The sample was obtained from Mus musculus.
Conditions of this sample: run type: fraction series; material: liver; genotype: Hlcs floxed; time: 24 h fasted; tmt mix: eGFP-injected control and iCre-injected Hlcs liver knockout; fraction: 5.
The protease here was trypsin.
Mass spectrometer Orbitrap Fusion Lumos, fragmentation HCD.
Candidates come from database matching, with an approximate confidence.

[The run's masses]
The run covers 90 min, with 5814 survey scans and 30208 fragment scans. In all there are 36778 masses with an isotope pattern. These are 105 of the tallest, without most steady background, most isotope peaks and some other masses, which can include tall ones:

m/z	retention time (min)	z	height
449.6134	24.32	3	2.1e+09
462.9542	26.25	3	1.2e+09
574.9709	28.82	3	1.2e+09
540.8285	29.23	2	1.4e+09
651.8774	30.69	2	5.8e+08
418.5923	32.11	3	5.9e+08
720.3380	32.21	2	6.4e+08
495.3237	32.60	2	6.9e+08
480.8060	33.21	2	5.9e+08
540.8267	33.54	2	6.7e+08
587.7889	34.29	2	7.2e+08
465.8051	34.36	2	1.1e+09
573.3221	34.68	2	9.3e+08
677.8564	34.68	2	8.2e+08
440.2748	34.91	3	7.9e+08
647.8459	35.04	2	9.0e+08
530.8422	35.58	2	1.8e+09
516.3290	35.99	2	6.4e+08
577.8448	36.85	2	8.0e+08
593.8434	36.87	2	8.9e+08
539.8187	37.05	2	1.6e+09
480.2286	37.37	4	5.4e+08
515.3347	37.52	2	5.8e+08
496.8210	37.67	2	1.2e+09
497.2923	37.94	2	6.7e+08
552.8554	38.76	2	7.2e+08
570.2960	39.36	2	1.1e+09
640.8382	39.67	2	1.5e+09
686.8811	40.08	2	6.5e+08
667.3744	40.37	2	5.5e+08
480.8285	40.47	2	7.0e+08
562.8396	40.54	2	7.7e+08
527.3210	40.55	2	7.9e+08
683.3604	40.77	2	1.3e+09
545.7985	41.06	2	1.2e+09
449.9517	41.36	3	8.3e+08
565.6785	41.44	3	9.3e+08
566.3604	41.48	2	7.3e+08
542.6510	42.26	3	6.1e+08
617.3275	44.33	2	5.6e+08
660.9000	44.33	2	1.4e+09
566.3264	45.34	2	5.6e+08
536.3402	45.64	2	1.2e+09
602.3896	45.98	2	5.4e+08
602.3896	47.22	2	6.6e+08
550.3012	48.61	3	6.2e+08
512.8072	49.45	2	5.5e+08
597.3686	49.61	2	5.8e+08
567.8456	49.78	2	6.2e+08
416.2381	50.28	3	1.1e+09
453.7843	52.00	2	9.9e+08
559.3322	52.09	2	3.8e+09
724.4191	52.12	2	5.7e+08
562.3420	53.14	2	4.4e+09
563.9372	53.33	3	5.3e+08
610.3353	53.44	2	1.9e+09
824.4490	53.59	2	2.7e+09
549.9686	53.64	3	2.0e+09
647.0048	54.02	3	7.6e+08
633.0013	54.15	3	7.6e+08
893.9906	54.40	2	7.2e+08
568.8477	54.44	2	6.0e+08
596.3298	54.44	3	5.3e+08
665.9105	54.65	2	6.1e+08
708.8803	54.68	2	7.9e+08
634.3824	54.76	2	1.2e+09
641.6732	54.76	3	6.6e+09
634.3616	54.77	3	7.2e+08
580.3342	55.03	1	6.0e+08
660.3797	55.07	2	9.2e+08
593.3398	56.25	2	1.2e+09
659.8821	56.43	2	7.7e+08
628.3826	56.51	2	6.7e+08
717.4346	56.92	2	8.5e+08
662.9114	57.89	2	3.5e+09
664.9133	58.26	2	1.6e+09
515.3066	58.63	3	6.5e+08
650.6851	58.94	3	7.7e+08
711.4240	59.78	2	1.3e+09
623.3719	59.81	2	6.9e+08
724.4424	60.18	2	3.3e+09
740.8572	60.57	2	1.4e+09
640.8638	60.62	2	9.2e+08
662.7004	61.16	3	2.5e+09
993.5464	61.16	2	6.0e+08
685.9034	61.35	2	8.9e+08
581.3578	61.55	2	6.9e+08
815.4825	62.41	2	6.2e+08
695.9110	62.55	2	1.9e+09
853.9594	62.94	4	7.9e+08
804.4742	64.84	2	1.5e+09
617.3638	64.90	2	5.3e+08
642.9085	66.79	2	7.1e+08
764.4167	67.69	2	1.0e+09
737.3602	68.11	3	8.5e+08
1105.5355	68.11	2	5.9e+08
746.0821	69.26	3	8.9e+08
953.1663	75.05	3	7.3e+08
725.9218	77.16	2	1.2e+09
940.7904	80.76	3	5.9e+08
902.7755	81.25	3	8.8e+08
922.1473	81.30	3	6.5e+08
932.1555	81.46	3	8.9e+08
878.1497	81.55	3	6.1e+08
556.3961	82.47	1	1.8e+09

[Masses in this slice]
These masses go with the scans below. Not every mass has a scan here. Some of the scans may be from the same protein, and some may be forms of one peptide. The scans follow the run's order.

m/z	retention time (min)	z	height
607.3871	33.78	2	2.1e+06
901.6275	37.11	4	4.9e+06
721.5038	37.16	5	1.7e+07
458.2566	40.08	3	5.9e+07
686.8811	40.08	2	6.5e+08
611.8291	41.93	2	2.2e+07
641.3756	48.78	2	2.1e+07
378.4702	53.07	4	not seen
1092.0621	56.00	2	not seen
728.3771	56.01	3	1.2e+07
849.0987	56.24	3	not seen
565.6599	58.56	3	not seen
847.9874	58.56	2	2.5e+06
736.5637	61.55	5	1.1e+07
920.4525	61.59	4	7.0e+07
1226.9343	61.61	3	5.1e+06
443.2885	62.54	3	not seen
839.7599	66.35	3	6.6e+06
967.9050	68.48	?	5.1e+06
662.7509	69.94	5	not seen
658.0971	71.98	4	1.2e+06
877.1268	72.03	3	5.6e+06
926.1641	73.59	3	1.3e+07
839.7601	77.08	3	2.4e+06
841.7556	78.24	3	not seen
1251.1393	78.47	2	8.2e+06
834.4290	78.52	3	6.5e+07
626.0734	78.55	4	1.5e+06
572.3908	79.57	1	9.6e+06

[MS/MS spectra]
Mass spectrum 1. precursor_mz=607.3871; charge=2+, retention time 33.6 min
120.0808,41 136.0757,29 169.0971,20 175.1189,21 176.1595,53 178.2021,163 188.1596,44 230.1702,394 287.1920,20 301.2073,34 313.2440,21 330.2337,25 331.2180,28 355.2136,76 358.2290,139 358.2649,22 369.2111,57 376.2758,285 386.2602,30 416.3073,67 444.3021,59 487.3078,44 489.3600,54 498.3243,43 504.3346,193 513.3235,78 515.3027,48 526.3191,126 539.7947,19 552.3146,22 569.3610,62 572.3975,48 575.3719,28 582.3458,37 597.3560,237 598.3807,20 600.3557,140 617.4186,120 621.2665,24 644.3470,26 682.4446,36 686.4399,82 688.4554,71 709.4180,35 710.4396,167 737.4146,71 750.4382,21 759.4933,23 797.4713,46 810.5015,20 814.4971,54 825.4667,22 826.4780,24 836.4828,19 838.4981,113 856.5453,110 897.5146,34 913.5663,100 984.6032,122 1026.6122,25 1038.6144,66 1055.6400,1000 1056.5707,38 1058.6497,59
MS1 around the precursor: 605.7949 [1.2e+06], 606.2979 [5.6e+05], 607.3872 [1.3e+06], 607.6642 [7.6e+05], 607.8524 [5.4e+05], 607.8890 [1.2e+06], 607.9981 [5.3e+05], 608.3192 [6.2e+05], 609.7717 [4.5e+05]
Ranking:
1) [+229.1629]-AQPAQLK[+229.1629] - 90%
Protein: Isoform 2 of Death-associated protein kinase 2 (Dapk2, Q8VDF3-2) (or a close relative)
Assigned peaks: 230.1702: tag ion, 301.2073: b1, 358.2649: y1-H2O, 376.2758: y1, 489.3600: y2, 498.3243: a3, 526.3191: b3, 569.3610: a4, 597.3560: b4, 598.3807: precursor-H2O^2, 617.4186: y3, 688.4554: y4, 810.5015: a6, 838.4981: b6, 913.5663: y6

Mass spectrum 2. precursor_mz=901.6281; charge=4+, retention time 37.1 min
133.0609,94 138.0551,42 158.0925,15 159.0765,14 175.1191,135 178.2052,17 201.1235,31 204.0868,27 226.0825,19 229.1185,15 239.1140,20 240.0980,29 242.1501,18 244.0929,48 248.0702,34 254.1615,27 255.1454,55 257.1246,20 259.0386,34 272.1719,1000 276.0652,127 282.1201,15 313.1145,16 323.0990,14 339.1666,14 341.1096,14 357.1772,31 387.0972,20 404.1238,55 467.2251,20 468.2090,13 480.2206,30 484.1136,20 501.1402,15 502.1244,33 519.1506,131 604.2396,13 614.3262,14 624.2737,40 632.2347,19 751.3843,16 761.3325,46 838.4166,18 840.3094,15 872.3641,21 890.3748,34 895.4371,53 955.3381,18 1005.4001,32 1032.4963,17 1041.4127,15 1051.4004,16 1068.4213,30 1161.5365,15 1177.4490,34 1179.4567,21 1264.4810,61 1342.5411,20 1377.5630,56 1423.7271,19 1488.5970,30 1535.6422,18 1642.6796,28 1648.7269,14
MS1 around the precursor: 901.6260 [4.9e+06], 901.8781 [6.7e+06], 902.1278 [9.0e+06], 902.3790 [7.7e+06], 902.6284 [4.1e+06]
Ranking:
1) DC[+57.0215]QDIQQLDSEENDHQLSGDDEHGSHVQDPR - 90%
Protein: Asialoglycoprotein receptor 2 (Asgr2, P24721)
Assigned peaks: 158.0925: y1-NH3, 175.1191: y1, 201.1235: int. LS, 229.1185: int. DI, 242.1501: int. IQ, 244.0929: int. QD, 248.0702: a2, 254.1615: y2-H2O, 255.1454: y2-NH3, 257.1246: int. QQ, 272.1719: y2, 276.0652: b2, 282.1201: int. HGS, 357.1772: int. QDI, 387.0972: b3-NH3, 404.1238: b3, 480.2206: int. HVQD, 501.1402: b4-H2O, 502.1244: b4-NH3, 519.1506: b4, 604.2396: a5, 614.3262: y5, 632.2347: b5, 751.3843: y6, 838.4166: y7, 895.4371: y8, 1032.4963: y9, 1161.5365: y10, 1535.6422: y14, 1648.7269: y15

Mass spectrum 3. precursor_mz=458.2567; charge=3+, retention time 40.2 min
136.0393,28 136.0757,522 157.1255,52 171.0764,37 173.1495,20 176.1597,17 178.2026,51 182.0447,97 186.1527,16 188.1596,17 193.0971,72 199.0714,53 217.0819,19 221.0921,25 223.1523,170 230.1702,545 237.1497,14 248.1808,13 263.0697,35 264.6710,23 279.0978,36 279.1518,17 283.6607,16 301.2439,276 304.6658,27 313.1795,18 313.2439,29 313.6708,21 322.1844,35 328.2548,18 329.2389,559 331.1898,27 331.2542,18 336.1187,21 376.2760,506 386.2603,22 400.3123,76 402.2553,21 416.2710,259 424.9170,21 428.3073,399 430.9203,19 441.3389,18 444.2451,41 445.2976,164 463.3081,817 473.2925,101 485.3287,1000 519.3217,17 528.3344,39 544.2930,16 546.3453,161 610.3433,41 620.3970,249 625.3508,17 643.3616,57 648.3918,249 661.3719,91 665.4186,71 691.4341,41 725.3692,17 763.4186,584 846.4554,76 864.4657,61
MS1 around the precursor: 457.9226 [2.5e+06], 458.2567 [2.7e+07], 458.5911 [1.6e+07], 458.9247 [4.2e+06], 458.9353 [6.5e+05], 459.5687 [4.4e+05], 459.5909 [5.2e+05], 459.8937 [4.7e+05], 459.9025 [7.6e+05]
Ranking:
1) [+229.1629]-VVGYDM[+15.9949]SK[+229.1629] - 99%
Protein: Sterol carrier protein 2 (Scp2, P32020)
Assigned peaks: 136.0757: Y immonium, 193.0971: int. GY-CO, 221.0921: int. GY, 223.1523: y2-H2O^2, 230.1702: tag ion, 263.0697: int. DM[+15.9949], 279.0978: int. YD, 301.2439: a1, 329.2389: b1, 336.1187: int. GYD, 376.2760: y1, 400.3123: a2, 428.3073: b2, 445.2976: y2-H2O, 463.3081: y2, 485.3287: b3, 546.3453: y3-CH4SO, 610.3433: y3, 620.3970: a4, 648.3918: b4, 661.3719: y4-CH4SO, 725.3692: y4, 763.4186: b5, 846.4554: b6-CH4SO

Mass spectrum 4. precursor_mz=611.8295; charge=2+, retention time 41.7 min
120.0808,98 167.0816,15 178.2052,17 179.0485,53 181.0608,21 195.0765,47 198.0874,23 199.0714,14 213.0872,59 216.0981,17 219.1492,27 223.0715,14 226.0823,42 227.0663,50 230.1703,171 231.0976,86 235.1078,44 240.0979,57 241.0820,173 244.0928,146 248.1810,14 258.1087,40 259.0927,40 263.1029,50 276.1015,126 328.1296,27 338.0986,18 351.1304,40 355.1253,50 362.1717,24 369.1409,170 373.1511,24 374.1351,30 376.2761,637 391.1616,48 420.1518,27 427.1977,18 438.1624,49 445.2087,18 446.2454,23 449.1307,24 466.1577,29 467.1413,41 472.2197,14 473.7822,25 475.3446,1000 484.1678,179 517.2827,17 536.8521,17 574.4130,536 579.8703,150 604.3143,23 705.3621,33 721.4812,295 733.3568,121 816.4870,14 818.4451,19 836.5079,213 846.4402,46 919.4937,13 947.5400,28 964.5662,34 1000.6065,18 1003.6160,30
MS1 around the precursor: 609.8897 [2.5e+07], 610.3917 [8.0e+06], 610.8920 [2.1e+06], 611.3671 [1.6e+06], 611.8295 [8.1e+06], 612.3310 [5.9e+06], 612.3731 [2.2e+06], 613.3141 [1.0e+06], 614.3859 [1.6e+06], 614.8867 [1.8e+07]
Ranking:
1) EEQDFVVK[+229.1629] - 99%
Protein: Asialoglycoprotein receptor 2 (Asgr2, P24721)
Assigned peaks: 120.0808: F immonium, 216.0981: int. QD-CO, 230.1703: tag ion, 231.0976: a2, 235.1078: int. DF-CO, 240.0979: int. EQ-H2O, 241.0820: b2-H2O, 244.0928: int. QD, 258.1087: int. EQ, 259.0927: b2, 263.1029: int. DF, 362.1717: int. DFV, 369.1409: b3-H2O, 376.2761: y1, 391.1616: int. QDF, 473.7822: y6-H2O^2, 475.3446: y2, 484.1678: b4-H2O, 574.4130: y3, 721.4812: y4, 836.5079: y5, 947.5400: y6-NH3, 964.5662: y6

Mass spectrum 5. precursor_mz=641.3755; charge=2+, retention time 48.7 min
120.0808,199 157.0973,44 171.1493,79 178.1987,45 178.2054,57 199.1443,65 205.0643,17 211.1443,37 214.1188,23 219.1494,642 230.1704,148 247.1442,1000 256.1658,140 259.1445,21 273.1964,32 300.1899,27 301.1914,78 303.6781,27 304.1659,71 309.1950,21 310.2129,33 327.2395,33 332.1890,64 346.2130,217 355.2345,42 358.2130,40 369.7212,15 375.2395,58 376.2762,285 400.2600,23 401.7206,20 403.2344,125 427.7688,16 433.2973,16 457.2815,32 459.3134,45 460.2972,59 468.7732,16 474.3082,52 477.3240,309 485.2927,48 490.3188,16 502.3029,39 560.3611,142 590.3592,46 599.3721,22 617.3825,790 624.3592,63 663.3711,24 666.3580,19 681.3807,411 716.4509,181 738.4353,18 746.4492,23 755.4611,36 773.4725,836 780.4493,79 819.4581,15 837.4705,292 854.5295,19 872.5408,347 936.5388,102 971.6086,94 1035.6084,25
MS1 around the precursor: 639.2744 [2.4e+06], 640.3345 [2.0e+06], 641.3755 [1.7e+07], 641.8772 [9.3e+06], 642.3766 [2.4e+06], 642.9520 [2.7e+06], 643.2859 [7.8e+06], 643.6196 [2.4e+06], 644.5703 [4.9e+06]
Ranking:
1) VFVVGVGM[+15.9949]TK[+229.1629] - 99%
Protein: Sterol carrier protein 2 (Scp2, P32020)
Assigned peaks: 120.0808: F immonium, 157.0973: int. VG, 171.1493: int. VV-CO, 199.1443: int. VV, 205.0643: int. GM[+15.9949], 214.1188: int. GVG, 219.1494: a2, 230.1704: tag ion, 247.1442: b2, 256.1658: int. VVG, 346.2130: b3, 355.2345: int. VVGV, 376.2762: y1, 403.2344: int. FVVG, 459.3134: y2-H2O, 460.2972: y2-NH3, 468.7732: y7^2, 474.3082: a5, 477.3240: y2, 502.3029: b5, 560.3611: y3-CH4SO, 617.3825: y4-CH4SO, 624.3592: y3, 663.3711: y4-H2O, 681.3807: y4, 716.4509: y5-CH4SO, 773.4725: y6-CH4SO, 780.4493: y5, 819.4581: y6-H2O, 837.4705: y6, 872.5408: y7-CH4SO, 936.5388: y7, 971.6086: y8-CH4SO, 1035.6084: y8

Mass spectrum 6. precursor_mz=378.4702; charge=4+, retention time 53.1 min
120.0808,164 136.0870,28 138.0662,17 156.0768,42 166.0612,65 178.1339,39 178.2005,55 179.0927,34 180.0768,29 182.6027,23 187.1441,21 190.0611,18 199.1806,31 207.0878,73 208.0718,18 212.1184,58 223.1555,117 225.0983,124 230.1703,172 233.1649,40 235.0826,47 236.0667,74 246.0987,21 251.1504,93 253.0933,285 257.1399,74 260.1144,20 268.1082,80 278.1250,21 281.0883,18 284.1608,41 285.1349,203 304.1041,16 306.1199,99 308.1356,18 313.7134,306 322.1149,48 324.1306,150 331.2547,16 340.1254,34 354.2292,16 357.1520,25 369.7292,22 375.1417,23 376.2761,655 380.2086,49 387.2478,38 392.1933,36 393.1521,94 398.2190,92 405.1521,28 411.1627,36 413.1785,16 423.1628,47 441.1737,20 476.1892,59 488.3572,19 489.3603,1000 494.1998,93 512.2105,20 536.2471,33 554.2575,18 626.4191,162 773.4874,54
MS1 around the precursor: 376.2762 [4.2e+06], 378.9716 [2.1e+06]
Ranking:
1) ADHSTLLFHLK[+229.1629] - 99%
Protein: Asialoglycoprotein receptor 2 (Asgr2, P24721)
Assigned peaks: 120.0808: F immonium, 207.0878: int. HS-H2O, 223.1555: int. HL-CO, 225.0983: int. HS, 230.1703: tag ion, 251.1504: int. HL, 253.0933: int. DH, 257.1399: int. FH-CO, 285.1349: int. FH, 306.1199: b3-H2O, 313.7134: y3^2, 322.1149: int. DHS-H2O, 324.1306: b3, 340.1254: int. DHS, 376.2761: y1, 387.2478: y4^2, 393.1521: b4-H2O, 398.2190: int. LFH, 411.1627: b4, 441.1737: int. DHST, 489.3603: y2, 494.1998: b5-H2O, 512.2105: b5, 626.4191: y3, 773.4874: y4

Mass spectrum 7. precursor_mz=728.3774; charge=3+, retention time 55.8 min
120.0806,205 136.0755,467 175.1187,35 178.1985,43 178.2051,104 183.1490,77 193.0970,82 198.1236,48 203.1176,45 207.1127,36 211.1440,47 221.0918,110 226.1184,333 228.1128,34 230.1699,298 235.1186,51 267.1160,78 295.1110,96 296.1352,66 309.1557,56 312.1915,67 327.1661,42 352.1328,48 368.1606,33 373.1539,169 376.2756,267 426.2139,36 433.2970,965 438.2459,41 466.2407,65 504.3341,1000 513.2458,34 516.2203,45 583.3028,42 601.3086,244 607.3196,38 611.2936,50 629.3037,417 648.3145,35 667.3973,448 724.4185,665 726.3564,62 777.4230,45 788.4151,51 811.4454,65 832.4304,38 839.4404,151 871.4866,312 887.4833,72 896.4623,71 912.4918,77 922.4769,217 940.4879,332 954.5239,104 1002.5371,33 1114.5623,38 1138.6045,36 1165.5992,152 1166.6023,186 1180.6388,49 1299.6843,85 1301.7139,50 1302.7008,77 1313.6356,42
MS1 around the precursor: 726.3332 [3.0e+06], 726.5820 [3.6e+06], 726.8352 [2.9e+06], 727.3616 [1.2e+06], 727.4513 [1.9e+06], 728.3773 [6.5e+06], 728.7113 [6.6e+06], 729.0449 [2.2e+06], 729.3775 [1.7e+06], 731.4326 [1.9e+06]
Ranking:
1) YGLSAHPITPQM[+15.9949]FGYAGK[+229.1629] - 99%
Protein: Sterol carrier protein 2 (Scp2, P32020)
Assigned peaks: 120.0806: F immonium, 136.0755: Y immonium, 183.1490: int. PI-CO, 193.0970: a2, 198.1236: int. PQ-CO, 211.1440: int. PI, 221.0918: b2, 226.1184: int. PQ, 230.1699: tag ion, 235.1186: int. HP, 267.1160: int. M[+15.9949]F-CO, 295.1110: int. M[+15.9949]F, 296.1352: int. SAH, 309.1557: int. TPQ-H2O, 312.1915: int. PIT, 327.1661: int. TPQ, 352.1328: int. M[+15.9949]FG, 368.1606: int. FGY, 373.1539: int. PQM[+15.9949], 376.2756: y1, 433.2970: y2, 504.3341: y3, 583.3028: b11^2, 601.3086: a6, 611.2936: b6-H2O, 629.3037: b6, 667.3973: y4, 724.4185: y5, 726.3564: b7, 811.4454: a8, 839.4404: b8, 871.4866: y6, 912.4918: a9, 922.4769: b9-H2O, 940.4879: b9, 954.5239: y7-CH4SO, 1165.5992: b11, 1166.6023: b11 M+1

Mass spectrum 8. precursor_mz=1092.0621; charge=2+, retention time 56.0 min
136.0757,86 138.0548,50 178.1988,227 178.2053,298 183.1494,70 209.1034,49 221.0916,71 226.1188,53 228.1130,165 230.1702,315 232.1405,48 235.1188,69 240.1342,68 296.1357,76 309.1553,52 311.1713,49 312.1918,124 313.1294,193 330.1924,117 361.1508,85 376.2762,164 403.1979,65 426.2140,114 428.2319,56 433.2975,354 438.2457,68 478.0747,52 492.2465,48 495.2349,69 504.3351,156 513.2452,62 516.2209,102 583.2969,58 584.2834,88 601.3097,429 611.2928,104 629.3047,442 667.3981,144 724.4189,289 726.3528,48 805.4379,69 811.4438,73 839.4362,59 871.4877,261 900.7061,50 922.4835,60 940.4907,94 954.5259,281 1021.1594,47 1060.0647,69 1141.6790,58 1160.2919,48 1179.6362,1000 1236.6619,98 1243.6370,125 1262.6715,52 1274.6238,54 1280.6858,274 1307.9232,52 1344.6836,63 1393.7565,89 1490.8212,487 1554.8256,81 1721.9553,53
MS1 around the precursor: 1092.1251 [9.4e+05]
Same neutral mass as scan 7, at another charge and at about the same time. The peaks in common include that scan's b8, b9, y1, y2, y3, y4, y5 and y6.
Ranking:
1) YGLSAHPITPQM[+15.9949]FGYAGK[+229.1629] - 95%
Protein: Sterol carrier protein 2 (Scp2, P32020)
Assigned peaks: 136.0757: Y immonium, 221.0916: b2, 230.1702: tag ion, 296.1357: int. SAH, 312.1918: int. PIT, 376.2762: y1, 403.1979: b4-H2O, 433.2975: y2, 492.2465: b5, 504.3351: y3, 601.3097: a6, 611.2928: b6-H2O, 629.3047: b6, 667.3981: y4, 724.4189: y5, 726.3528: b7, 811.4438: a8, 839.4362: b8, 871.4877: y6, 922.4835: b9-H2O, 940.4907: b9, 954.5259: y7-CH4SO, 1060.0647: precursor-CH4SO^2, 1179.6362: y9-CH4SO, 1243.6370: y9, 1280.6858: y10-CH4SO, 1344.6836: y10, 1490.8212: y12-CH4SO, 1554.8256: y12

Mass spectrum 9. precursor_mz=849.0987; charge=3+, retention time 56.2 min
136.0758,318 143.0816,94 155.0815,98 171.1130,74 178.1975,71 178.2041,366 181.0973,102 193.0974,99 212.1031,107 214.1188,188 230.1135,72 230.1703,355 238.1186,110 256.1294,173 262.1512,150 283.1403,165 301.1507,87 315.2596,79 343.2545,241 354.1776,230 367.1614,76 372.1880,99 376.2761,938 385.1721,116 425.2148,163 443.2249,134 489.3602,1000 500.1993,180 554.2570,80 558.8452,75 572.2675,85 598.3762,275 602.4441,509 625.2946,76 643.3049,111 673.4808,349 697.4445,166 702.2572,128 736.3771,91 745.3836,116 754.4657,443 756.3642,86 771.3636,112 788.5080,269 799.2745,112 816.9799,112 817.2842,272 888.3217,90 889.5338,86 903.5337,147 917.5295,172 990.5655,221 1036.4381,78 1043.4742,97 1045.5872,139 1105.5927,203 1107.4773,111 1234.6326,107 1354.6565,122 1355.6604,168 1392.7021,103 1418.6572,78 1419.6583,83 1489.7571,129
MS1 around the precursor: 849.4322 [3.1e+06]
Ranking:
1) AAAASAAEAGIATPGTEDSDDALLK[+229.1629] - 95%
Protein: 26S proteasome non-ATPase regulatory subunit 4 (Psmd4, O35226)
Assigned peaks: 143.0816: b2, 155.0815: int. PG, 171.1130: int. GI, 212.1031: int. AAS-H2O, 214.1188: b3, 230.1135: int. AAS, 230.1703: tag ion, 238.1186: int. TPG-H2O, 256.1294: int. TPG, 301.1507: int. AAAS, 354.1776: b5-H2O, 372.1880: b5, 376.2761: y1, 385.1721: int. PGTE, 425.2148: b6-H2O, 443.2249: b6, 489.3602: y2, 500.1993: int. PGTED, 602.4441: y3, 625.2946: b8-H2O, 643.3049: b8, 673.4808: y4, 736.3771: y12-H2O^2, 745.3836: y12^2, 771.3636: b10, 788.5080: y5, 903.5337: y6, 990.5655: y7, 1105.5927: y8, 1234.6326: y9, 1392.7021: y11, 1489.7571: y12

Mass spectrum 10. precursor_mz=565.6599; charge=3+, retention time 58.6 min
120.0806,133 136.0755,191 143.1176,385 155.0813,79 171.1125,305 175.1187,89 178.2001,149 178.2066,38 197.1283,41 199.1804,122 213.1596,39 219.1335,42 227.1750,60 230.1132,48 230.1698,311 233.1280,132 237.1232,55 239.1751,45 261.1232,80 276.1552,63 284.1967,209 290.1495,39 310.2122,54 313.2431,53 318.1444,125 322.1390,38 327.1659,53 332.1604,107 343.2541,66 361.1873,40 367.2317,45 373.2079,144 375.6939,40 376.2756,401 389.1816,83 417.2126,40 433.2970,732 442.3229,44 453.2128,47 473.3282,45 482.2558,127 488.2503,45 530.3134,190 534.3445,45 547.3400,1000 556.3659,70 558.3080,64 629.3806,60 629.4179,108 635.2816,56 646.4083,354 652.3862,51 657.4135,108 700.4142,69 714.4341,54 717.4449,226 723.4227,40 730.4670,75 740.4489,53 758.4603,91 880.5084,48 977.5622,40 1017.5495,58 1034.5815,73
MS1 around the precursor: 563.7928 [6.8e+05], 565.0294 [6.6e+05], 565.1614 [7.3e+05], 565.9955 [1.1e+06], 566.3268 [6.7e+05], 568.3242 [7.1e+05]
Ranking:
1) AVLITYGPYAVNGK[+229.1629] - 99%
Protein: Methyltransferase-like 26 (Mettl26, Q9DCS2)
Assigned peaks: 136.0755: Y immonium, 143.1176: a2, 155.0813: int. GP, 171.1125: b2, 199.1804: int. LI-CO, 213.1596: int. VL, 227.1750: int. LI, 230.1698: tag ion, 233.1280: int. PY-CO, 261.1232: int. PY, 284.1967: b3, 318.1444: int. YGP, 322.1390: int. TYG, 332.1604: int. PYA, 376.2756: y1, 389.1816: int. GPYA, 433.2970: y2, 530.3134: y3-NH3, 547.3400: y3, 629.3806: y4-NH3, 646.4083: y4, 717.4449: y5, 880.5084: y6, 977.5622: y7, 1017.5495: y8-NH3, 1034.5815: y8

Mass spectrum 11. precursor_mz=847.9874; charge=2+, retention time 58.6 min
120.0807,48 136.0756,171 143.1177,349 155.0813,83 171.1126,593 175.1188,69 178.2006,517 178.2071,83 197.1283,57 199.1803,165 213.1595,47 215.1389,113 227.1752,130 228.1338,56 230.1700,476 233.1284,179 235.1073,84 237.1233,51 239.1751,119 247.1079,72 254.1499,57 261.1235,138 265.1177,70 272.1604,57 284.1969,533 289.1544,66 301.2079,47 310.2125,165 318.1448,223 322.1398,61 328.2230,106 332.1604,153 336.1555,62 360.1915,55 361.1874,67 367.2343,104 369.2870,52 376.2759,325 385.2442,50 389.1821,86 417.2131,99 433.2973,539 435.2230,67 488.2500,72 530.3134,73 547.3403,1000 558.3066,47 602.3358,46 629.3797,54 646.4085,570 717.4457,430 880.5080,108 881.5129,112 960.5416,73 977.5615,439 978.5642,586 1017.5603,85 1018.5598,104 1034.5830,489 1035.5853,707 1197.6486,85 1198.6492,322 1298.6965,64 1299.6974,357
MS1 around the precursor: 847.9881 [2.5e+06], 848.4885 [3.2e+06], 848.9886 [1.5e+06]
Same neutral mass as scan 10, at another charge and at about the same time. Recurring here: that scan's y1, y2, y3, y4, y5, y6, y7 and y8.
Ranking:
1) AVLITYGPYAVNGK[+229.1629] - 99%
Protein: Methyltransferase-like 26 (Mettl26, Q9DCS2)
Assigned peaks: 136.0756: Y immonium, 143.1177: a2, 155.0813: int. GP, 171.1126: b2, 197.1283: int. IT-H2O, 199.1803: int. LI-CO, 213.1595: int. VL, 215.1389: int. IT, 227.1752: int. LI, 230.1700: tag ion, 233.1284: int. PY-CO, 235.1073: int. YA, 237.1233: int. TY-CO, 247.1079: int. TY-H2O, 261.1235: int. PY, 265.1177: int. TY, 284.1969: b3, 310.2125: int. LIT-H2O, 318.1448: int. YGP, 322.1398: int. TYG, 328.2230: int. LIT, 332.1604: int. PYA, 376.2759: y1, 389.1821: int. GPYA, 433.2973: y2, 435.2230: int. ITYG, 530.3134: y3-NH3, 547.3403: y3, 629.3797: y4-NH3, 646.4085: y4, 717.4457: y5, 880.5080: y6, 881.5129: y6 M+1, 960.5416: y7-NH3, 977.5615: y7, 1017.5603: y8-NH3, 1018.5598: y8-NH3 M+1, 1034.5830: y8, 1197.6486: y9, 1298.6965: y10

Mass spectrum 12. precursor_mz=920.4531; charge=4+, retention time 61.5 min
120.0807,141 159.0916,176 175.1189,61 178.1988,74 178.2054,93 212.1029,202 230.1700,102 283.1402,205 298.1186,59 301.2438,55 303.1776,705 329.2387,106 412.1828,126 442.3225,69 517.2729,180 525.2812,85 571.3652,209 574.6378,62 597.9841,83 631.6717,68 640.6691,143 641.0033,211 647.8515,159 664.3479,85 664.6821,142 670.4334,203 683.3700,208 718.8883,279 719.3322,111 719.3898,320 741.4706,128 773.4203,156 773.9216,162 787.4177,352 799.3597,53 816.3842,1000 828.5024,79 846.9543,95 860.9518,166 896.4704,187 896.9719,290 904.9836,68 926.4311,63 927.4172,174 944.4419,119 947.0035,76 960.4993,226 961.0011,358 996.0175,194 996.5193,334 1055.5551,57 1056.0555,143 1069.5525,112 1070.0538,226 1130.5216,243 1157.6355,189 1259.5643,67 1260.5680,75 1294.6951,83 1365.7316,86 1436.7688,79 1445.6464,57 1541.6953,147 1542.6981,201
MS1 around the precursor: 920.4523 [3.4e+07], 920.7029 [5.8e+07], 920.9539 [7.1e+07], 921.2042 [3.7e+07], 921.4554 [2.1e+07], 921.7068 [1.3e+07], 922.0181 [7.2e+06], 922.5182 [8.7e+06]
Ranking:
1) [+229.1629]-VLEVASGSGQHAAHFAQAFPNAEWQPSDVDQR - 99%
Protein: Methyltransferase-like 26 (Mettl26, Q9DCS2)
Assigned peaks: 120.0807: F immonium, 159.0916: W immonium, 175.1189: y1, 212.1029: int. PN, 230.1700: tag ion, 283.1402: int. PNA, 301.2438: a1, 303.1776: y2, 329.2387: b1, 412.1828: int. PNAE, 442.3225: b2, 517.2729: y4, 525.2812: b14^3, 571.3652: b3, 597.9841: b16^3, 640.6691: b17^3, 641.0033: b17^3 M+1, 647.8515: b11^2, 664.3479: b18^3, 664.6821: b18^3 M+1, 670.4334: b4, 683.3700: b12^2, 718.8883: b13^2, 719.3322: y6, 719.3898: b13^2 M+1, 741.4706: b5, 787.4177: b14^2, 799.3597: y7-NH3, 816.3842: y7, 828.5024: b6, 860.9518: b15^2, 896.4704: b16^2, 896.9719: b16^2 M+1, 926.4311: y8-H2O, 927.4172: y8-NH3, 944.4419: y8, 960.4993: b17^2, 961.0011: b17^2 M+1, 996.0175: b18^2, 996.5193: b18^2 M+1, 1069.5525: b19^2, 1070.0538: b19^2 M+1, 1130.5216: y9, 1157.6355: b10, 1259.5643: y10, 1260.5680: y10 M+1, 1294.6951: b11, 1365.7316: b12, 1436.7688: b13, 1541.6953: y13, 1542.6981: y13 M+1

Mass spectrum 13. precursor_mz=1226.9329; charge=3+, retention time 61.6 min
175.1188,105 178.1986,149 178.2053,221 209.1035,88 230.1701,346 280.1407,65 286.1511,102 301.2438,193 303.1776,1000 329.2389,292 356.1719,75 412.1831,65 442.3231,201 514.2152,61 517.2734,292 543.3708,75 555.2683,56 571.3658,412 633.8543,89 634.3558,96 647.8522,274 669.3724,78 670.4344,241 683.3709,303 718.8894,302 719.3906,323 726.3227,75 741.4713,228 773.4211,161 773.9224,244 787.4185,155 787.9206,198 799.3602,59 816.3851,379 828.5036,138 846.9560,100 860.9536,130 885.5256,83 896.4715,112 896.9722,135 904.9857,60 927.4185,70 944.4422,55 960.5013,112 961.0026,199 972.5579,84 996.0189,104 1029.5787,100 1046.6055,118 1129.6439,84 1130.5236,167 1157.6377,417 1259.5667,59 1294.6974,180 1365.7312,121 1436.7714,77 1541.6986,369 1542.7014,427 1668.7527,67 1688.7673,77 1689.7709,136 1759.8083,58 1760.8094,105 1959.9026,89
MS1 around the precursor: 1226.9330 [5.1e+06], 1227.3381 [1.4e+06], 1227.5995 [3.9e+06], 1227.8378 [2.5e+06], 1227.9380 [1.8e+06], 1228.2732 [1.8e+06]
The same neutral mass as scan 12, in a different charge state and at about the same time. Shared peaks include scan 12's y1, y2, y4, y7, y8, y9, y10 and y13.
Ranking:
1) [+229.1629]-VLEVASGSGQHAAHFAQAFPNAEWQPSDVDQR - 99%
Protein: Methyltransferase-like 26 (Mettl26, Q9DCS2)
Assigned peaks: 175.1188: y1, 209.1035: int. HA, 230.1701: tag ion, 280.1407: int. HAA, 286.1511: y2-NH3, 301.2438: a1, 303.1776: y2, 329.2389: b1, 356.1719: int. AHF, 412.1831: int. PNAE, 442.3231: b2, 514.2152: int. PSDVD, 517.2734: y4, 543.3708: a3, 571.3658: b3, 647.8522: b11^2, 670.4344: b4, 683.3709: b12^2, 718.8894: b13^2, 719.3906: b13^2 M+1, 726.3227: int. PNAEWQ, 741.4713: b5, 787.4185: b14^2, 787.9206: b14^2 M+1, 799.3602: y7-NH3, 816.3851: y7, 828.5036: b6, 860.9536: b15^2, 885.5256: b7, 896.4715: b16^2, 896.9722: b16^2 M+1, 927.4185: y8-NH3, 944.4422: y8, 960.5013: b17^2, 961.0026: b17^2 M+1, 972.5579: b8, 996.0189: b18^2, 1029.5787: b9, 1129.6439: a10, 1130.5236: y9, 1157.6377: b10, 1259.5667: y10, 1294.6974: b11, 1365.7312: b12, 1436.7714: b13, 1541.6986: y13, 1542.7014: y13 M+1, 1688.7673: y14, 1689.7709: y14 M+1, 1759.8083: y15, 1760.8094: y15 M+1

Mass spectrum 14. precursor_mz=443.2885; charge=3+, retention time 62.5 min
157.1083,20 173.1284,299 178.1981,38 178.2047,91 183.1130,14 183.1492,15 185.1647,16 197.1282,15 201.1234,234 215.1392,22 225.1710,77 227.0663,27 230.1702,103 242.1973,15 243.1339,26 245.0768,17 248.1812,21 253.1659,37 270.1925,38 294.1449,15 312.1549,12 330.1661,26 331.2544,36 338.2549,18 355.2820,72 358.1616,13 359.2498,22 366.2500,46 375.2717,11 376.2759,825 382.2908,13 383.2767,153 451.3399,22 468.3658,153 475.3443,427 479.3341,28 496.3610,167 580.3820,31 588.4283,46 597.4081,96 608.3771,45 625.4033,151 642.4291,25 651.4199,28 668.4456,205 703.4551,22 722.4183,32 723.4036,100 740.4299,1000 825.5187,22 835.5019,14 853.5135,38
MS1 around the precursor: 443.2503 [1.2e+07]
Ranking:
1) RLLLEDLVK[+229.1629] - 99%
Protein: Acetyl-CoA carboxylase 1 (Acaca, Q5SWU9)
Assigned peaks: 215.1392: int. LE-CO, 227.0663: int. ED-H2O, 230.1702: tag ion, 242.1973: a2, 243.1339: int. LE, 245.0768: int. ED, 253.1659: b2-NH3, 270.1925: b2, 355.2820: a3, 358.1616: int. LED, 359.2498: y1-NH3, 366.2500: b3-NH3, 376.2759: y1, 383.2767: b3, 468.3658: a4, 475.3443: y2, 479.3341: b4-NH3, 496.3610: b4, 588.4283: y3, 597.4081: a5, 608.3771: b5-NH3, 625.4033: b5, 703.4551: y4, 722.4183: b6-H2O, 723.4036: b6-NH3, 740.4299: b6, 825.5187: a7, 835.5019: b7-H2O, 853.5135: b7

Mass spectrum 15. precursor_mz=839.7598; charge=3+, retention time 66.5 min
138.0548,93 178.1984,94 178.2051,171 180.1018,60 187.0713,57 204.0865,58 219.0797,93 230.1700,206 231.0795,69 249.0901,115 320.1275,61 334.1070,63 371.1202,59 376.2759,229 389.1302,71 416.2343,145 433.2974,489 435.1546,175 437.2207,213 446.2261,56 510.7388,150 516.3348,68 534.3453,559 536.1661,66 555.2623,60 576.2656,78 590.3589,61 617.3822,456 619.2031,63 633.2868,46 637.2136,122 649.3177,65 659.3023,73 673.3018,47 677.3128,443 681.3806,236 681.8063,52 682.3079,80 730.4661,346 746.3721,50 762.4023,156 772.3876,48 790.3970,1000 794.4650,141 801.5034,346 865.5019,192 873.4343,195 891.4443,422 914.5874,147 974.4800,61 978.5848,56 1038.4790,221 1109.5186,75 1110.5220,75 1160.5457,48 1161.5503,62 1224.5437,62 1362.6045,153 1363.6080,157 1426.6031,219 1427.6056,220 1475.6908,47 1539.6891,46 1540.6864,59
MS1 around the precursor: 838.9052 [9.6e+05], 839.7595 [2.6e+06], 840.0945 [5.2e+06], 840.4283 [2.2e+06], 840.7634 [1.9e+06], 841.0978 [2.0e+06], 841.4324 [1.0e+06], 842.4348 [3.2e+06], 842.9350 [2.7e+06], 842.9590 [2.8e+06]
Ranking:
1) [+229.1629]-ADC[+57.0215]TITM[+15.9949]ADSDLLALM[+15.9949]TGK[+229.1629] - 99%
Protein: Sterol carrier protein 2 (Scp2, P32020)
Assigned peaks: 187.0713: int. AD, 219.0797: int. M[+15.9949]A, 230.1700: tag ion, 231.0795: int. TM[+15.9949]-H2O, 249.0901: int. TM[+15.9949], 320.1275: int. TM[+15.9949]A, 334.1070: int. M[+15.9949]AD, 376.2759: y1, 389.1302: int. ADSD, 416.2343: b2, 433.2974: y2, 435.1546: int. TM[+15.9949]AD, 516.3348: y3-H2O, 534.3453: y3, 576.2656: b3, 617.3822: y4-CH4SO, 649.3177: a4, 659.3023: b4-H2O, 677.3128: b4, 681.3806: y4, 730.4661: y5-CH4SO, 762.4023: a5, 772.3876: b5-H2O, 790.3970: b5, 794.4650: y5, 801.5034: y6-CH4SO, 865.5019: y6, 873.4343: b6-H2O, 891.4443: b6, 914.5874: y7-CH4SO, 974.4800: b7-CH4SO, 978.5848: y7, 1038.4790: b7, 1109.5186: b8, 1110.5220: b8 M+1, 1160.5457: b9-CH4SO, 1161.5503: b9-CH4SO M+1, 1224.5437: b9, 1362.6045: b11-CH4SO, 1363.6080: b11-CH4SO M+1, 1426.6031: b11, 1427.6056: b11 M+1, 1475.6908: b12-CH4SO, 1539.6891: b12, 1540.6864: b12 M+1

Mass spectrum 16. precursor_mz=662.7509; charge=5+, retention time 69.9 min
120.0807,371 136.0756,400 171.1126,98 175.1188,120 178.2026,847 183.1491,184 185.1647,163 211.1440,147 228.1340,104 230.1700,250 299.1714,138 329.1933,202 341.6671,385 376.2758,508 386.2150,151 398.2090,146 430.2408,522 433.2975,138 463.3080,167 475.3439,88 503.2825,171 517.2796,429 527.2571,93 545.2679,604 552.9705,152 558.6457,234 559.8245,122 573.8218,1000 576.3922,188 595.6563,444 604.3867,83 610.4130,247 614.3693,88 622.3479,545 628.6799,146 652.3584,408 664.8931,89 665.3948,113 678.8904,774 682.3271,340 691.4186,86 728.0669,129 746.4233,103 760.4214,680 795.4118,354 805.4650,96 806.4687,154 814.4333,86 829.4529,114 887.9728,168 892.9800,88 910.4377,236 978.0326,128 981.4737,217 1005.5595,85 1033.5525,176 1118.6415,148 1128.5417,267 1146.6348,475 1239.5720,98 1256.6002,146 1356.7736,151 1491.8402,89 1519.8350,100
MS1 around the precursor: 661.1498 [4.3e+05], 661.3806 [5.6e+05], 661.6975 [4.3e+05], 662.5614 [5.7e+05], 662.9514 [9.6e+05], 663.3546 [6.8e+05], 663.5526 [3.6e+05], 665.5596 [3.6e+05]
Ranking:
1) [+229.1629]-EREEFLIPIYHQVAVQFADLHDTPGR - 99%
Protein: Acetyl-CoA carboxylase 1 (Acaca, Q5SWU9)
Assigned peaks: 120.0807: F immonium, 136.0756: Y immonium, 171.1126: int. VA, 175.1188: y1, 183.1491: int. IP-CO, 211.1440: int. IP, 228.1340: int. QV, 230.1700: tag ion, 299.1714: int. QVA, 329.1933: y3, 341.6671: y6^2, 398.2090: y7^2, 430.2408: y4, 503.2825: int. EFLI, 517.2796: b6^2, 527.2571: y5-H2O, 545.2679: y5, 552.9705: b11^3, 573.8218: b7^2, 595.6563: b12^3, 622.3479: b8^2, 628.6799: b13^3, 652.3584: b14^3, 678.8904: b9^2, 682.3271: y6, 728.0669: b16^3, 760.4214: b10^2, 795.4118: y7, 892.9800: b12^2, 910.4377: y8, 978.0326: b14^2, 981.4737: y9, 1005.5595: a6, 1033.5525: b6, 1118.6415: a7, 1128.5417: y10, 1146.6348: b7, 1239.5720: y11-NH3, 1256.6002: y11, 1356.7736: b9, 1491.8402: a10, 1519.8350: b10

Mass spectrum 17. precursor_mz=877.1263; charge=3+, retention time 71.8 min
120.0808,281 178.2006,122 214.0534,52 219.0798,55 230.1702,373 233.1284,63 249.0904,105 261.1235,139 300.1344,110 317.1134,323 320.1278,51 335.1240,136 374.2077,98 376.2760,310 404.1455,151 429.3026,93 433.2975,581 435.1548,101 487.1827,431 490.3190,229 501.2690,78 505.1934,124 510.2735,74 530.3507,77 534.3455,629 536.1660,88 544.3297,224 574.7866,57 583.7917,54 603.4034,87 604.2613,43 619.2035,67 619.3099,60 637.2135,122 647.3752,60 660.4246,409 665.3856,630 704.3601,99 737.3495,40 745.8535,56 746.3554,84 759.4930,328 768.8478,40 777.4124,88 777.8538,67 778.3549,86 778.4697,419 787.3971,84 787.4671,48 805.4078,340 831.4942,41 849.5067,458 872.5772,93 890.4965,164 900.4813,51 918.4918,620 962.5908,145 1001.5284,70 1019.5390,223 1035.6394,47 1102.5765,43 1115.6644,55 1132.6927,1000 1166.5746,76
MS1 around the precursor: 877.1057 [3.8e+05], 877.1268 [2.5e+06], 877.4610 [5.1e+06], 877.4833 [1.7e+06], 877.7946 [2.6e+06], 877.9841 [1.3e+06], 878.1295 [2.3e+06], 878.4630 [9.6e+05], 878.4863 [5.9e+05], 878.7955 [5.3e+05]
Compared with scan 15, this peptide measures about 112.10 Da heavier. The peaks in common include that scan's y1, y2 and y3.
Ranking:
1) K[+229.1629]ADC[+57.0215]TITM[+15.9949]ADSDLLALMTGK[+229.1629] - 95%
Protein: Sterol carrier protein 2 (Scp2, P32020)
Assigned peaks: 219.0798: int. M[+15.9949]A, 230.1702: tag ion, 249.0904: int. TM[+15.9949], 320.1278: int. TM[+15.9949]A, 376.2760: y1, 429.3026: b2, 433.2975: y2, 435.1548: int. TM[+15.9949]AD, 501.2690: b7-H2O^2, 510.2735: b7^2, 534.3455: y3, 544.3297: b3, 574.7866: b8-H2O^2, 583.7917: b8^2, 619.3099: b9^2, 647.3752: y4-H2O, 665.3856: y4, 704.3601: b4, 768.8478: b12-H2O^2, 777.4124: a5, 777.8538: b12^2, 778.3549: b12^2 M+1, 778.4697: y5, 787.3971: b5-H2O, 805.4078: b5, 831.4942: y6-H2O, 849.5067: y6, 890.4965: a6, 900.4813: b6-H2O, 918.4918: b6, 962.5908: y7, 1001.5284: b7-H2O, 1019.5390: b7, 1102.5765: b8-CH4SO, 1166.5746: b8

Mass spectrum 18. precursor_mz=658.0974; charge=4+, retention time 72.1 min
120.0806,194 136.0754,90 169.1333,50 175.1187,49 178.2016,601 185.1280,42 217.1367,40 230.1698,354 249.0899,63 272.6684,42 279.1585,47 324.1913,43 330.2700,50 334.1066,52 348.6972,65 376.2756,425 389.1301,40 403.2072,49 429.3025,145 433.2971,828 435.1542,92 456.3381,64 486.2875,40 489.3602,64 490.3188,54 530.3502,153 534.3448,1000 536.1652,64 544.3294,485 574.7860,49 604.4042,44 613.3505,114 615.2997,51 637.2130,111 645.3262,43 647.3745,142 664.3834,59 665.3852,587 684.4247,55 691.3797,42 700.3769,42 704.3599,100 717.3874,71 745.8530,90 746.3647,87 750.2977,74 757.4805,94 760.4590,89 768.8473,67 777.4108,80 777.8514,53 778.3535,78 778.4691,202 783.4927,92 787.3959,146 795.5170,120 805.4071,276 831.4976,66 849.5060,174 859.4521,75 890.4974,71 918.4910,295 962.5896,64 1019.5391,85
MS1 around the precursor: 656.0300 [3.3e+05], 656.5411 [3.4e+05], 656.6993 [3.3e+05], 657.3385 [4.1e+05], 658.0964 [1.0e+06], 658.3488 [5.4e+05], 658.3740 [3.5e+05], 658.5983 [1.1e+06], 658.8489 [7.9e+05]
The same neutral mass as scan 17, in a different charge state and at about the same time. Shared peaks include that scan's b12^2, y1, y2, y3, y4, y5, y6 and y7.
Ranking:
1) K[+229.1629]ADC[+57.0215]TITM[+15.9949]ADSDLLALMTGK[+229.1629] - 95%
Protein: Sterol carrier protein 2 (Scp2, P32020)
Assigned peaks: 185.1280: int. LA, 230.1698: tag ion, 249.0899: int. TM[+15.9949], 272.6684: b3^2, 324.1913: y4-H2O^2, 330.2700: a1, 334.1066: int. M[+15.9949]AD, 376.2756: y1, 389.1301: int. ADSD, 403.2072: b5^2, 429.3025: b2, 433.2971: y2, 435.1542: int. TM[+15.9949]AD, 534.3448: y3, 544.3294: b3, 574.7860: b8-H2O^2, 647.3745: y4-H2O, 665.3852: y4, 704.3599: b4, 760.4590: y5-H2O, 768.8473: b12-H2O^2, 777.4108: a5, 777.8514: b12^2, 778.3535: b12^2 M+1, 778.4691: y5, 787.3959: b5-H2O, 805.4071: b5, 831.4976: y6-H2O, 849.5060: y6, 890.4974: a6, 918.4910: b6, 962.5896: y7, 1019.5391: b7

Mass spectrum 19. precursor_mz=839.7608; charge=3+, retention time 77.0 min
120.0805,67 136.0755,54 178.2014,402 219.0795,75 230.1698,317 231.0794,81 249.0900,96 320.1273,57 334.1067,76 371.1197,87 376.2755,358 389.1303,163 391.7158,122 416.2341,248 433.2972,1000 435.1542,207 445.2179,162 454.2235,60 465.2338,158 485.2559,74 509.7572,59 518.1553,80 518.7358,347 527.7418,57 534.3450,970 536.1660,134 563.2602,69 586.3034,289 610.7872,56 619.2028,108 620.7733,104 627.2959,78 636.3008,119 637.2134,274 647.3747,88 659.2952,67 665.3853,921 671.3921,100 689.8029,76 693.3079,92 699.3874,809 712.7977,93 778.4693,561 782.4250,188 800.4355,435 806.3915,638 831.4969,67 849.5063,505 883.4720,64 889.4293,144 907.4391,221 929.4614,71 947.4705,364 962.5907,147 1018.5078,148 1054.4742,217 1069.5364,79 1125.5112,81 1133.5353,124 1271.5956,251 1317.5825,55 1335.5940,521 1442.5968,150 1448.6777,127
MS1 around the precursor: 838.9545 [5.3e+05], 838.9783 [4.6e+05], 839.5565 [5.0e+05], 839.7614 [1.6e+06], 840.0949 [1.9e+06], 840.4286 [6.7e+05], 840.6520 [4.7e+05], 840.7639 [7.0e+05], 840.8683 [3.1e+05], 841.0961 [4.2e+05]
Same precursor as scan 15, but 11 min later. A modification may sit on another residue here, which would move the fragments between the two sites. Recurring here: that scan's b2, y1, y2 and y3.
Ranking:
1) [+229.1629]-ADC[+57.0215]TITM[+31.9898]ADSDLLALMTGK[+229.1629] - 85%
Protein: Sterol carrier protein 2 (Scp2, P32020)
Assigned peaks: 230.1698: tag ion, 376.2755: y1, 389.1303: int. ADSD, 416.2341: b2, 433.2972: y2, 534.3450: y3, 647.3747: y4-H2O, 659.2952: b4-H2O, 665.3853: y4, 778.4693: y5, 831.4969: y6-H2O, 849.5063: y6, 962.5907: y7, 1054.4742: b7, 1125.5112: b8, 1442.5968: b11

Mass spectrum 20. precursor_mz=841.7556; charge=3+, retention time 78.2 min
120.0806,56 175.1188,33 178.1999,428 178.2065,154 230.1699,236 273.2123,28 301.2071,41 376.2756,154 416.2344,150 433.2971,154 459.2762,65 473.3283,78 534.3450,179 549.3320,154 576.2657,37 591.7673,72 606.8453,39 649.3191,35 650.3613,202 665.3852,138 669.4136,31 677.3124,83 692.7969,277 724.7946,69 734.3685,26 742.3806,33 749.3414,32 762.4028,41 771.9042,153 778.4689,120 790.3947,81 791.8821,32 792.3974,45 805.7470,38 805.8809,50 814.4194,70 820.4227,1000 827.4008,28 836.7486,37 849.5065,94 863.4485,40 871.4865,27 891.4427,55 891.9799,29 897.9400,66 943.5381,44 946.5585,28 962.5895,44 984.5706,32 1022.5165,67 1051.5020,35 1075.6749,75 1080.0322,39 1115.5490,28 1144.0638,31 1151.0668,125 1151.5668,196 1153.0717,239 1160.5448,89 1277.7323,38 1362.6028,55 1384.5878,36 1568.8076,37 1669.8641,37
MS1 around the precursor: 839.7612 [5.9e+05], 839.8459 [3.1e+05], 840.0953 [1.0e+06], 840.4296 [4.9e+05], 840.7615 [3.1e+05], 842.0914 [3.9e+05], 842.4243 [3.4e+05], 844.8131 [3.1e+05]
Compared with scan 15, the neutral mass is about 5.99 Da heavier. Recurring here: that scan's b2, b3, b4, b5, b6, y1, y2 and y3.
Ranking:
1) [+229.1629]-ADC[+57.0215]TITM[+15.9949]ADSDLLALMTGK[+229.1629] with a sodium ion in place of a proton (+21.982 Da) (unlocalised) - 90%
Protein: Sterol carrier protein 2 (Scp2, P32020)
Assigned peaks: 230.1699: tag ion, 273.2123: a1, 301.2071: b1, 376.2756: y1, 416.2344: b2, 433.2971: y2, 534.3450: y3, 576.2657: b3, 606.8453: y9^2, 649.3191: a4, 650.3613: y10^2, 665.3852: y4, 677.3124: b4, 762.4028: a5, 778.4689: y5, 790.3947: b5, 820.4227: precursor-CH4SO^3, 849.5065: y6, 863.4485: a6, 891.4427: b6, 962.5895: y7, 1075.6749: y8, 1160.5448: b9-CH4SO, 1384.5878: b11-CH4SO, 1568.8076: y13-CH4SO, 1669.8641: y14-CH4SO

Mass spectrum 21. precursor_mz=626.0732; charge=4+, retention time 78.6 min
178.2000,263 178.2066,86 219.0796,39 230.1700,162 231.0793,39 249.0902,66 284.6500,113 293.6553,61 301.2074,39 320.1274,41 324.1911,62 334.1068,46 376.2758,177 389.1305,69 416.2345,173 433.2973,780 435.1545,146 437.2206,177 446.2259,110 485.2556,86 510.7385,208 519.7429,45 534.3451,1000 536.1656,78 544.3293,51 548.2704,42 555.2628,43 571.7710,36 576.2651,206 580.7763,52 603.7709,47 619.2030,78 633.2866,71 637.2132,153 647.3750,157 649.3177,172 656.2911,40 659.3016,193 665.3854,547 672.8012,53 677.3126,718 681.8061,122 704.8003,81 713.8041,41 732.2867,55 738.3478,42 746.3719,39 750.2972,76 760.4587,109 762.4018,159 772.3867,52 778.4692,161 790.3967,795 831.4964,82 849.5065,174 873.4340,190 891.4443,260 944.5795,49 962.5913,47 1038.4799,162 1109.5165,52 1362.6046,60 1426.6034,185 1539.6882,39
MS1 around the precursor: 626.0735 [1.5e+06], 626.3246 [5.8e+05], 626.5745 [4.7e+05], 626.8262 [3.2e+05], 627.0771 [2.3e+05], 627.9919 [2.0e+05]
Against scan 15, the neutral mass is about 15.99 Da lighter. Recurring here: that scan's b6, b7, b8, b11, b12, y1, y2 and y3. Moved by the same mass: scan 15's y4 to 665.3854, y5 to 778.4692, y6 to 849.5065, y7 to 962.5913.
Ranking:
1) [+229.1629]-ADC[+57.0215]TITM[+15.9949]ADSDLLALMTGK[+229.1629] - 99%
Protein: Sterol carrier protein 2 (Scp2, P32020)
Assigned peaks: 219.0796: int. M[+15.9949]A, 230.1700: tag ion, 231.0793: int. TM[+15.9949]-H2O, 249.0902: int. TM[+15.9949], 301.2074: b1, 320.1274: int. TM[+15.9949]A, 324.1911: y4-H2O^2, 334.1068: int. M[+15.9949]AD, 376.2758: y1, 389.1305: int. ADSD, 416.2345: b2, 433.2973: y2, 435.1545: int. TM[+15.9949]AD, 534.3451: y3, 548.2704: a3, 576.2651: b3, 647.3750: y4-H2O, 649.3177: a4, 659.3016: b4-H2O, 665.3854: y4, 677.3126: b4, 760.4587: y5-H2O, 762.4018: a5, 772.3867: b5-H2O, 778.4692: y5, 790.3967: b5, 831.4964: y6-H2O, 849.5065: y6, 873.4340: b6-H2O, 891.4443: b6, 944.5795: y7-H2O, 962.5913: y7, 1038.4799: b7, 1109.5165: b8, 1362.6046: b11-CH4SO, 1426.6034: b11, 1539.6882: b12

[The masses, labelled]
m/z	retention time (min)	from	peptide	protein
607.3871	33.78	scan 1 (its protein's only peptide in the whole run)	[+229.1629]-AQPAQLK[+229.1629]	Dapk2 (or a close relative) (rests on one peptide)
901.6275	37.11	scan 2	DC[+57.0215]QDIQQLDSEENDHQLSGDDEHGSHVQDPR	Asgr2
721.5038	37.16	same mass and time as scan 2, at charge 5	DC[+57.0215]QDIQQLDSEENDHQLSGDDEHGSHVQDPR	Asgr2
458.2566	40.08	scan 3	[+229.1629]-VVGYDM[+15.9949]SK[+229.1629]	Scp2
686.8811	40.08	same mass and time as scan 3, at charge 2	[+229.1629]-VVGYDM[+15.9949]SK[+229.1629]	Scp2
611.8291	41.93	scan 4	EEQDFVVK[+229.1629]	Asgr2
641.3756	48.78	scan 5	VFVVGVGM[+15.9949]TK[+229.1629]	Scp2
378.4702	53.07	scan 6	ADHSTLLFHLK[+229.1629]	Asgr2
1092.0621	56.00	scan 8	YGLSAHPITPQM[+15.9949]FGYAGK[+229.1629]	Scp2
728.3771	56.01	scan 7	YGLSAHPITPQM[+15.9949]FGYAGK[+229.1629]	Scp2
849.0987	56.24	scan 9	AAAASAAEAGIATPGTEDSDDALLK[+229.1629]	Psmd4
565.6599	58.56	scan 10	AVLITYGPYAVNGK[+229.1629]	Mettl26
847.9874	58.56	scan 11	AVLITYGPYAVNGK[+229.1629]	Mettl26
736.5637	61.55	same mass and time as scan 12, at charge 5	[+229.1629]-VLEVASGSGQHAAHFAQAFPNAEWQPSDVDQR	Mettl26
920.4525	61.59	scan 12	[+229.1629]-VLEVASGSGQHAAHFAQAFPNAEWQPSDVDQR	Mettl26
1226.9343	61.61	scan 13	[+229.1629]-VLEVASGSGQHAAHFAQAFPNAEWQPSDVDQR	Mettl26
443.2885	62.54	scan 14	RLLLEDLVK[+229.1629]	Acaca
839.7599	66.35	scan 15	[+229.1629]-ADC[+57.0215]TITM[+15.9949]ADSDLLALM[+15.9949]TGK[+229.1629]	Scp2
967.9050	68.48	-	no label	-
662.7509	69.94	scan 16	[+229.1629]-EREEFLIPIYHQVAVQFADLHDTPGR	Acaca
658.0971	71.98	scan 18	K[+229.1629]ADC[+57.0215]TITM[+15.9949]ADSDLLALMTGK[+229.1629]	Scp2
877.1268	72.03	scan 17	K[+229.1629]ADC[+57.0215]TITM[+15.9949]ADSDLLALMTGK[+229.1629]	Scp2
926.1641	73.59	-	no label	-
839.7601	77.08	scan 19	[+229.1629]-ADC[+57.0215]TITM[+31.9898]ADSDLLALMTGK[+229.1629]	Scp2
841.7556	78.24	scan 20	[+229.1629]-ADC[+57.0215]TITM[+15.9949]ADSDLLALMTGK[+229.1629] + a sodium ion in place of a proton (+21.982 Da) (site open)	Scp2
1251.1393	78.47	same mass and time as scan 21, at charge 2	[+229.1629]-ADC[+57.0215]TITM[+15.9949]ADSDLLALMTGK[+229.1629]	Scp2
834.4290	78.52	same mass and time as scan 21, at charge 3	[+229.1629]-ADC[+57.0215]TITM[+15.9949]ADSDLLALMTGK[+229.1629]	Scp2
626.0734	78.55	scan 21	[+229.1629]-ADC[+57.0215]TITM[+15.9949]ADSDLLALMTGK[+229.1629]	Scp2
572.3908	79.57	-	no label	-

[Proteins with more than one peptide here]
- Scans 2, 4 and 6: 3 peptides of Asialoglycoprotein receptor 2 (Asgr2, P24721). These scans cover residues 4-34, 136-146 and 212-219 of its 301 residues.
- Scans 3, 5, 7, 8, 15, 17, 18, 19, 20 and 21: 5 peptides of Sterol carrier protein 2 (Scp2, P32020). These scans cover residues 14-23, 151-168, 275-282 and 492-511 of its 547 residues.
- Scans 10, 11, 12 and 13: 2 peptides of Methyltransferase-like 26 (Mettl26, Q9DCS2). These scans cover residues 31-62 and 134-147 of its 204 residues.
- Scans 14 and 16: 2 peptides of Acetyl-CoA carboxylase 1 (Acaca, Q5SWU9). These scans cover residues 2169-2194 and 2220-2228 of its 2345 residues.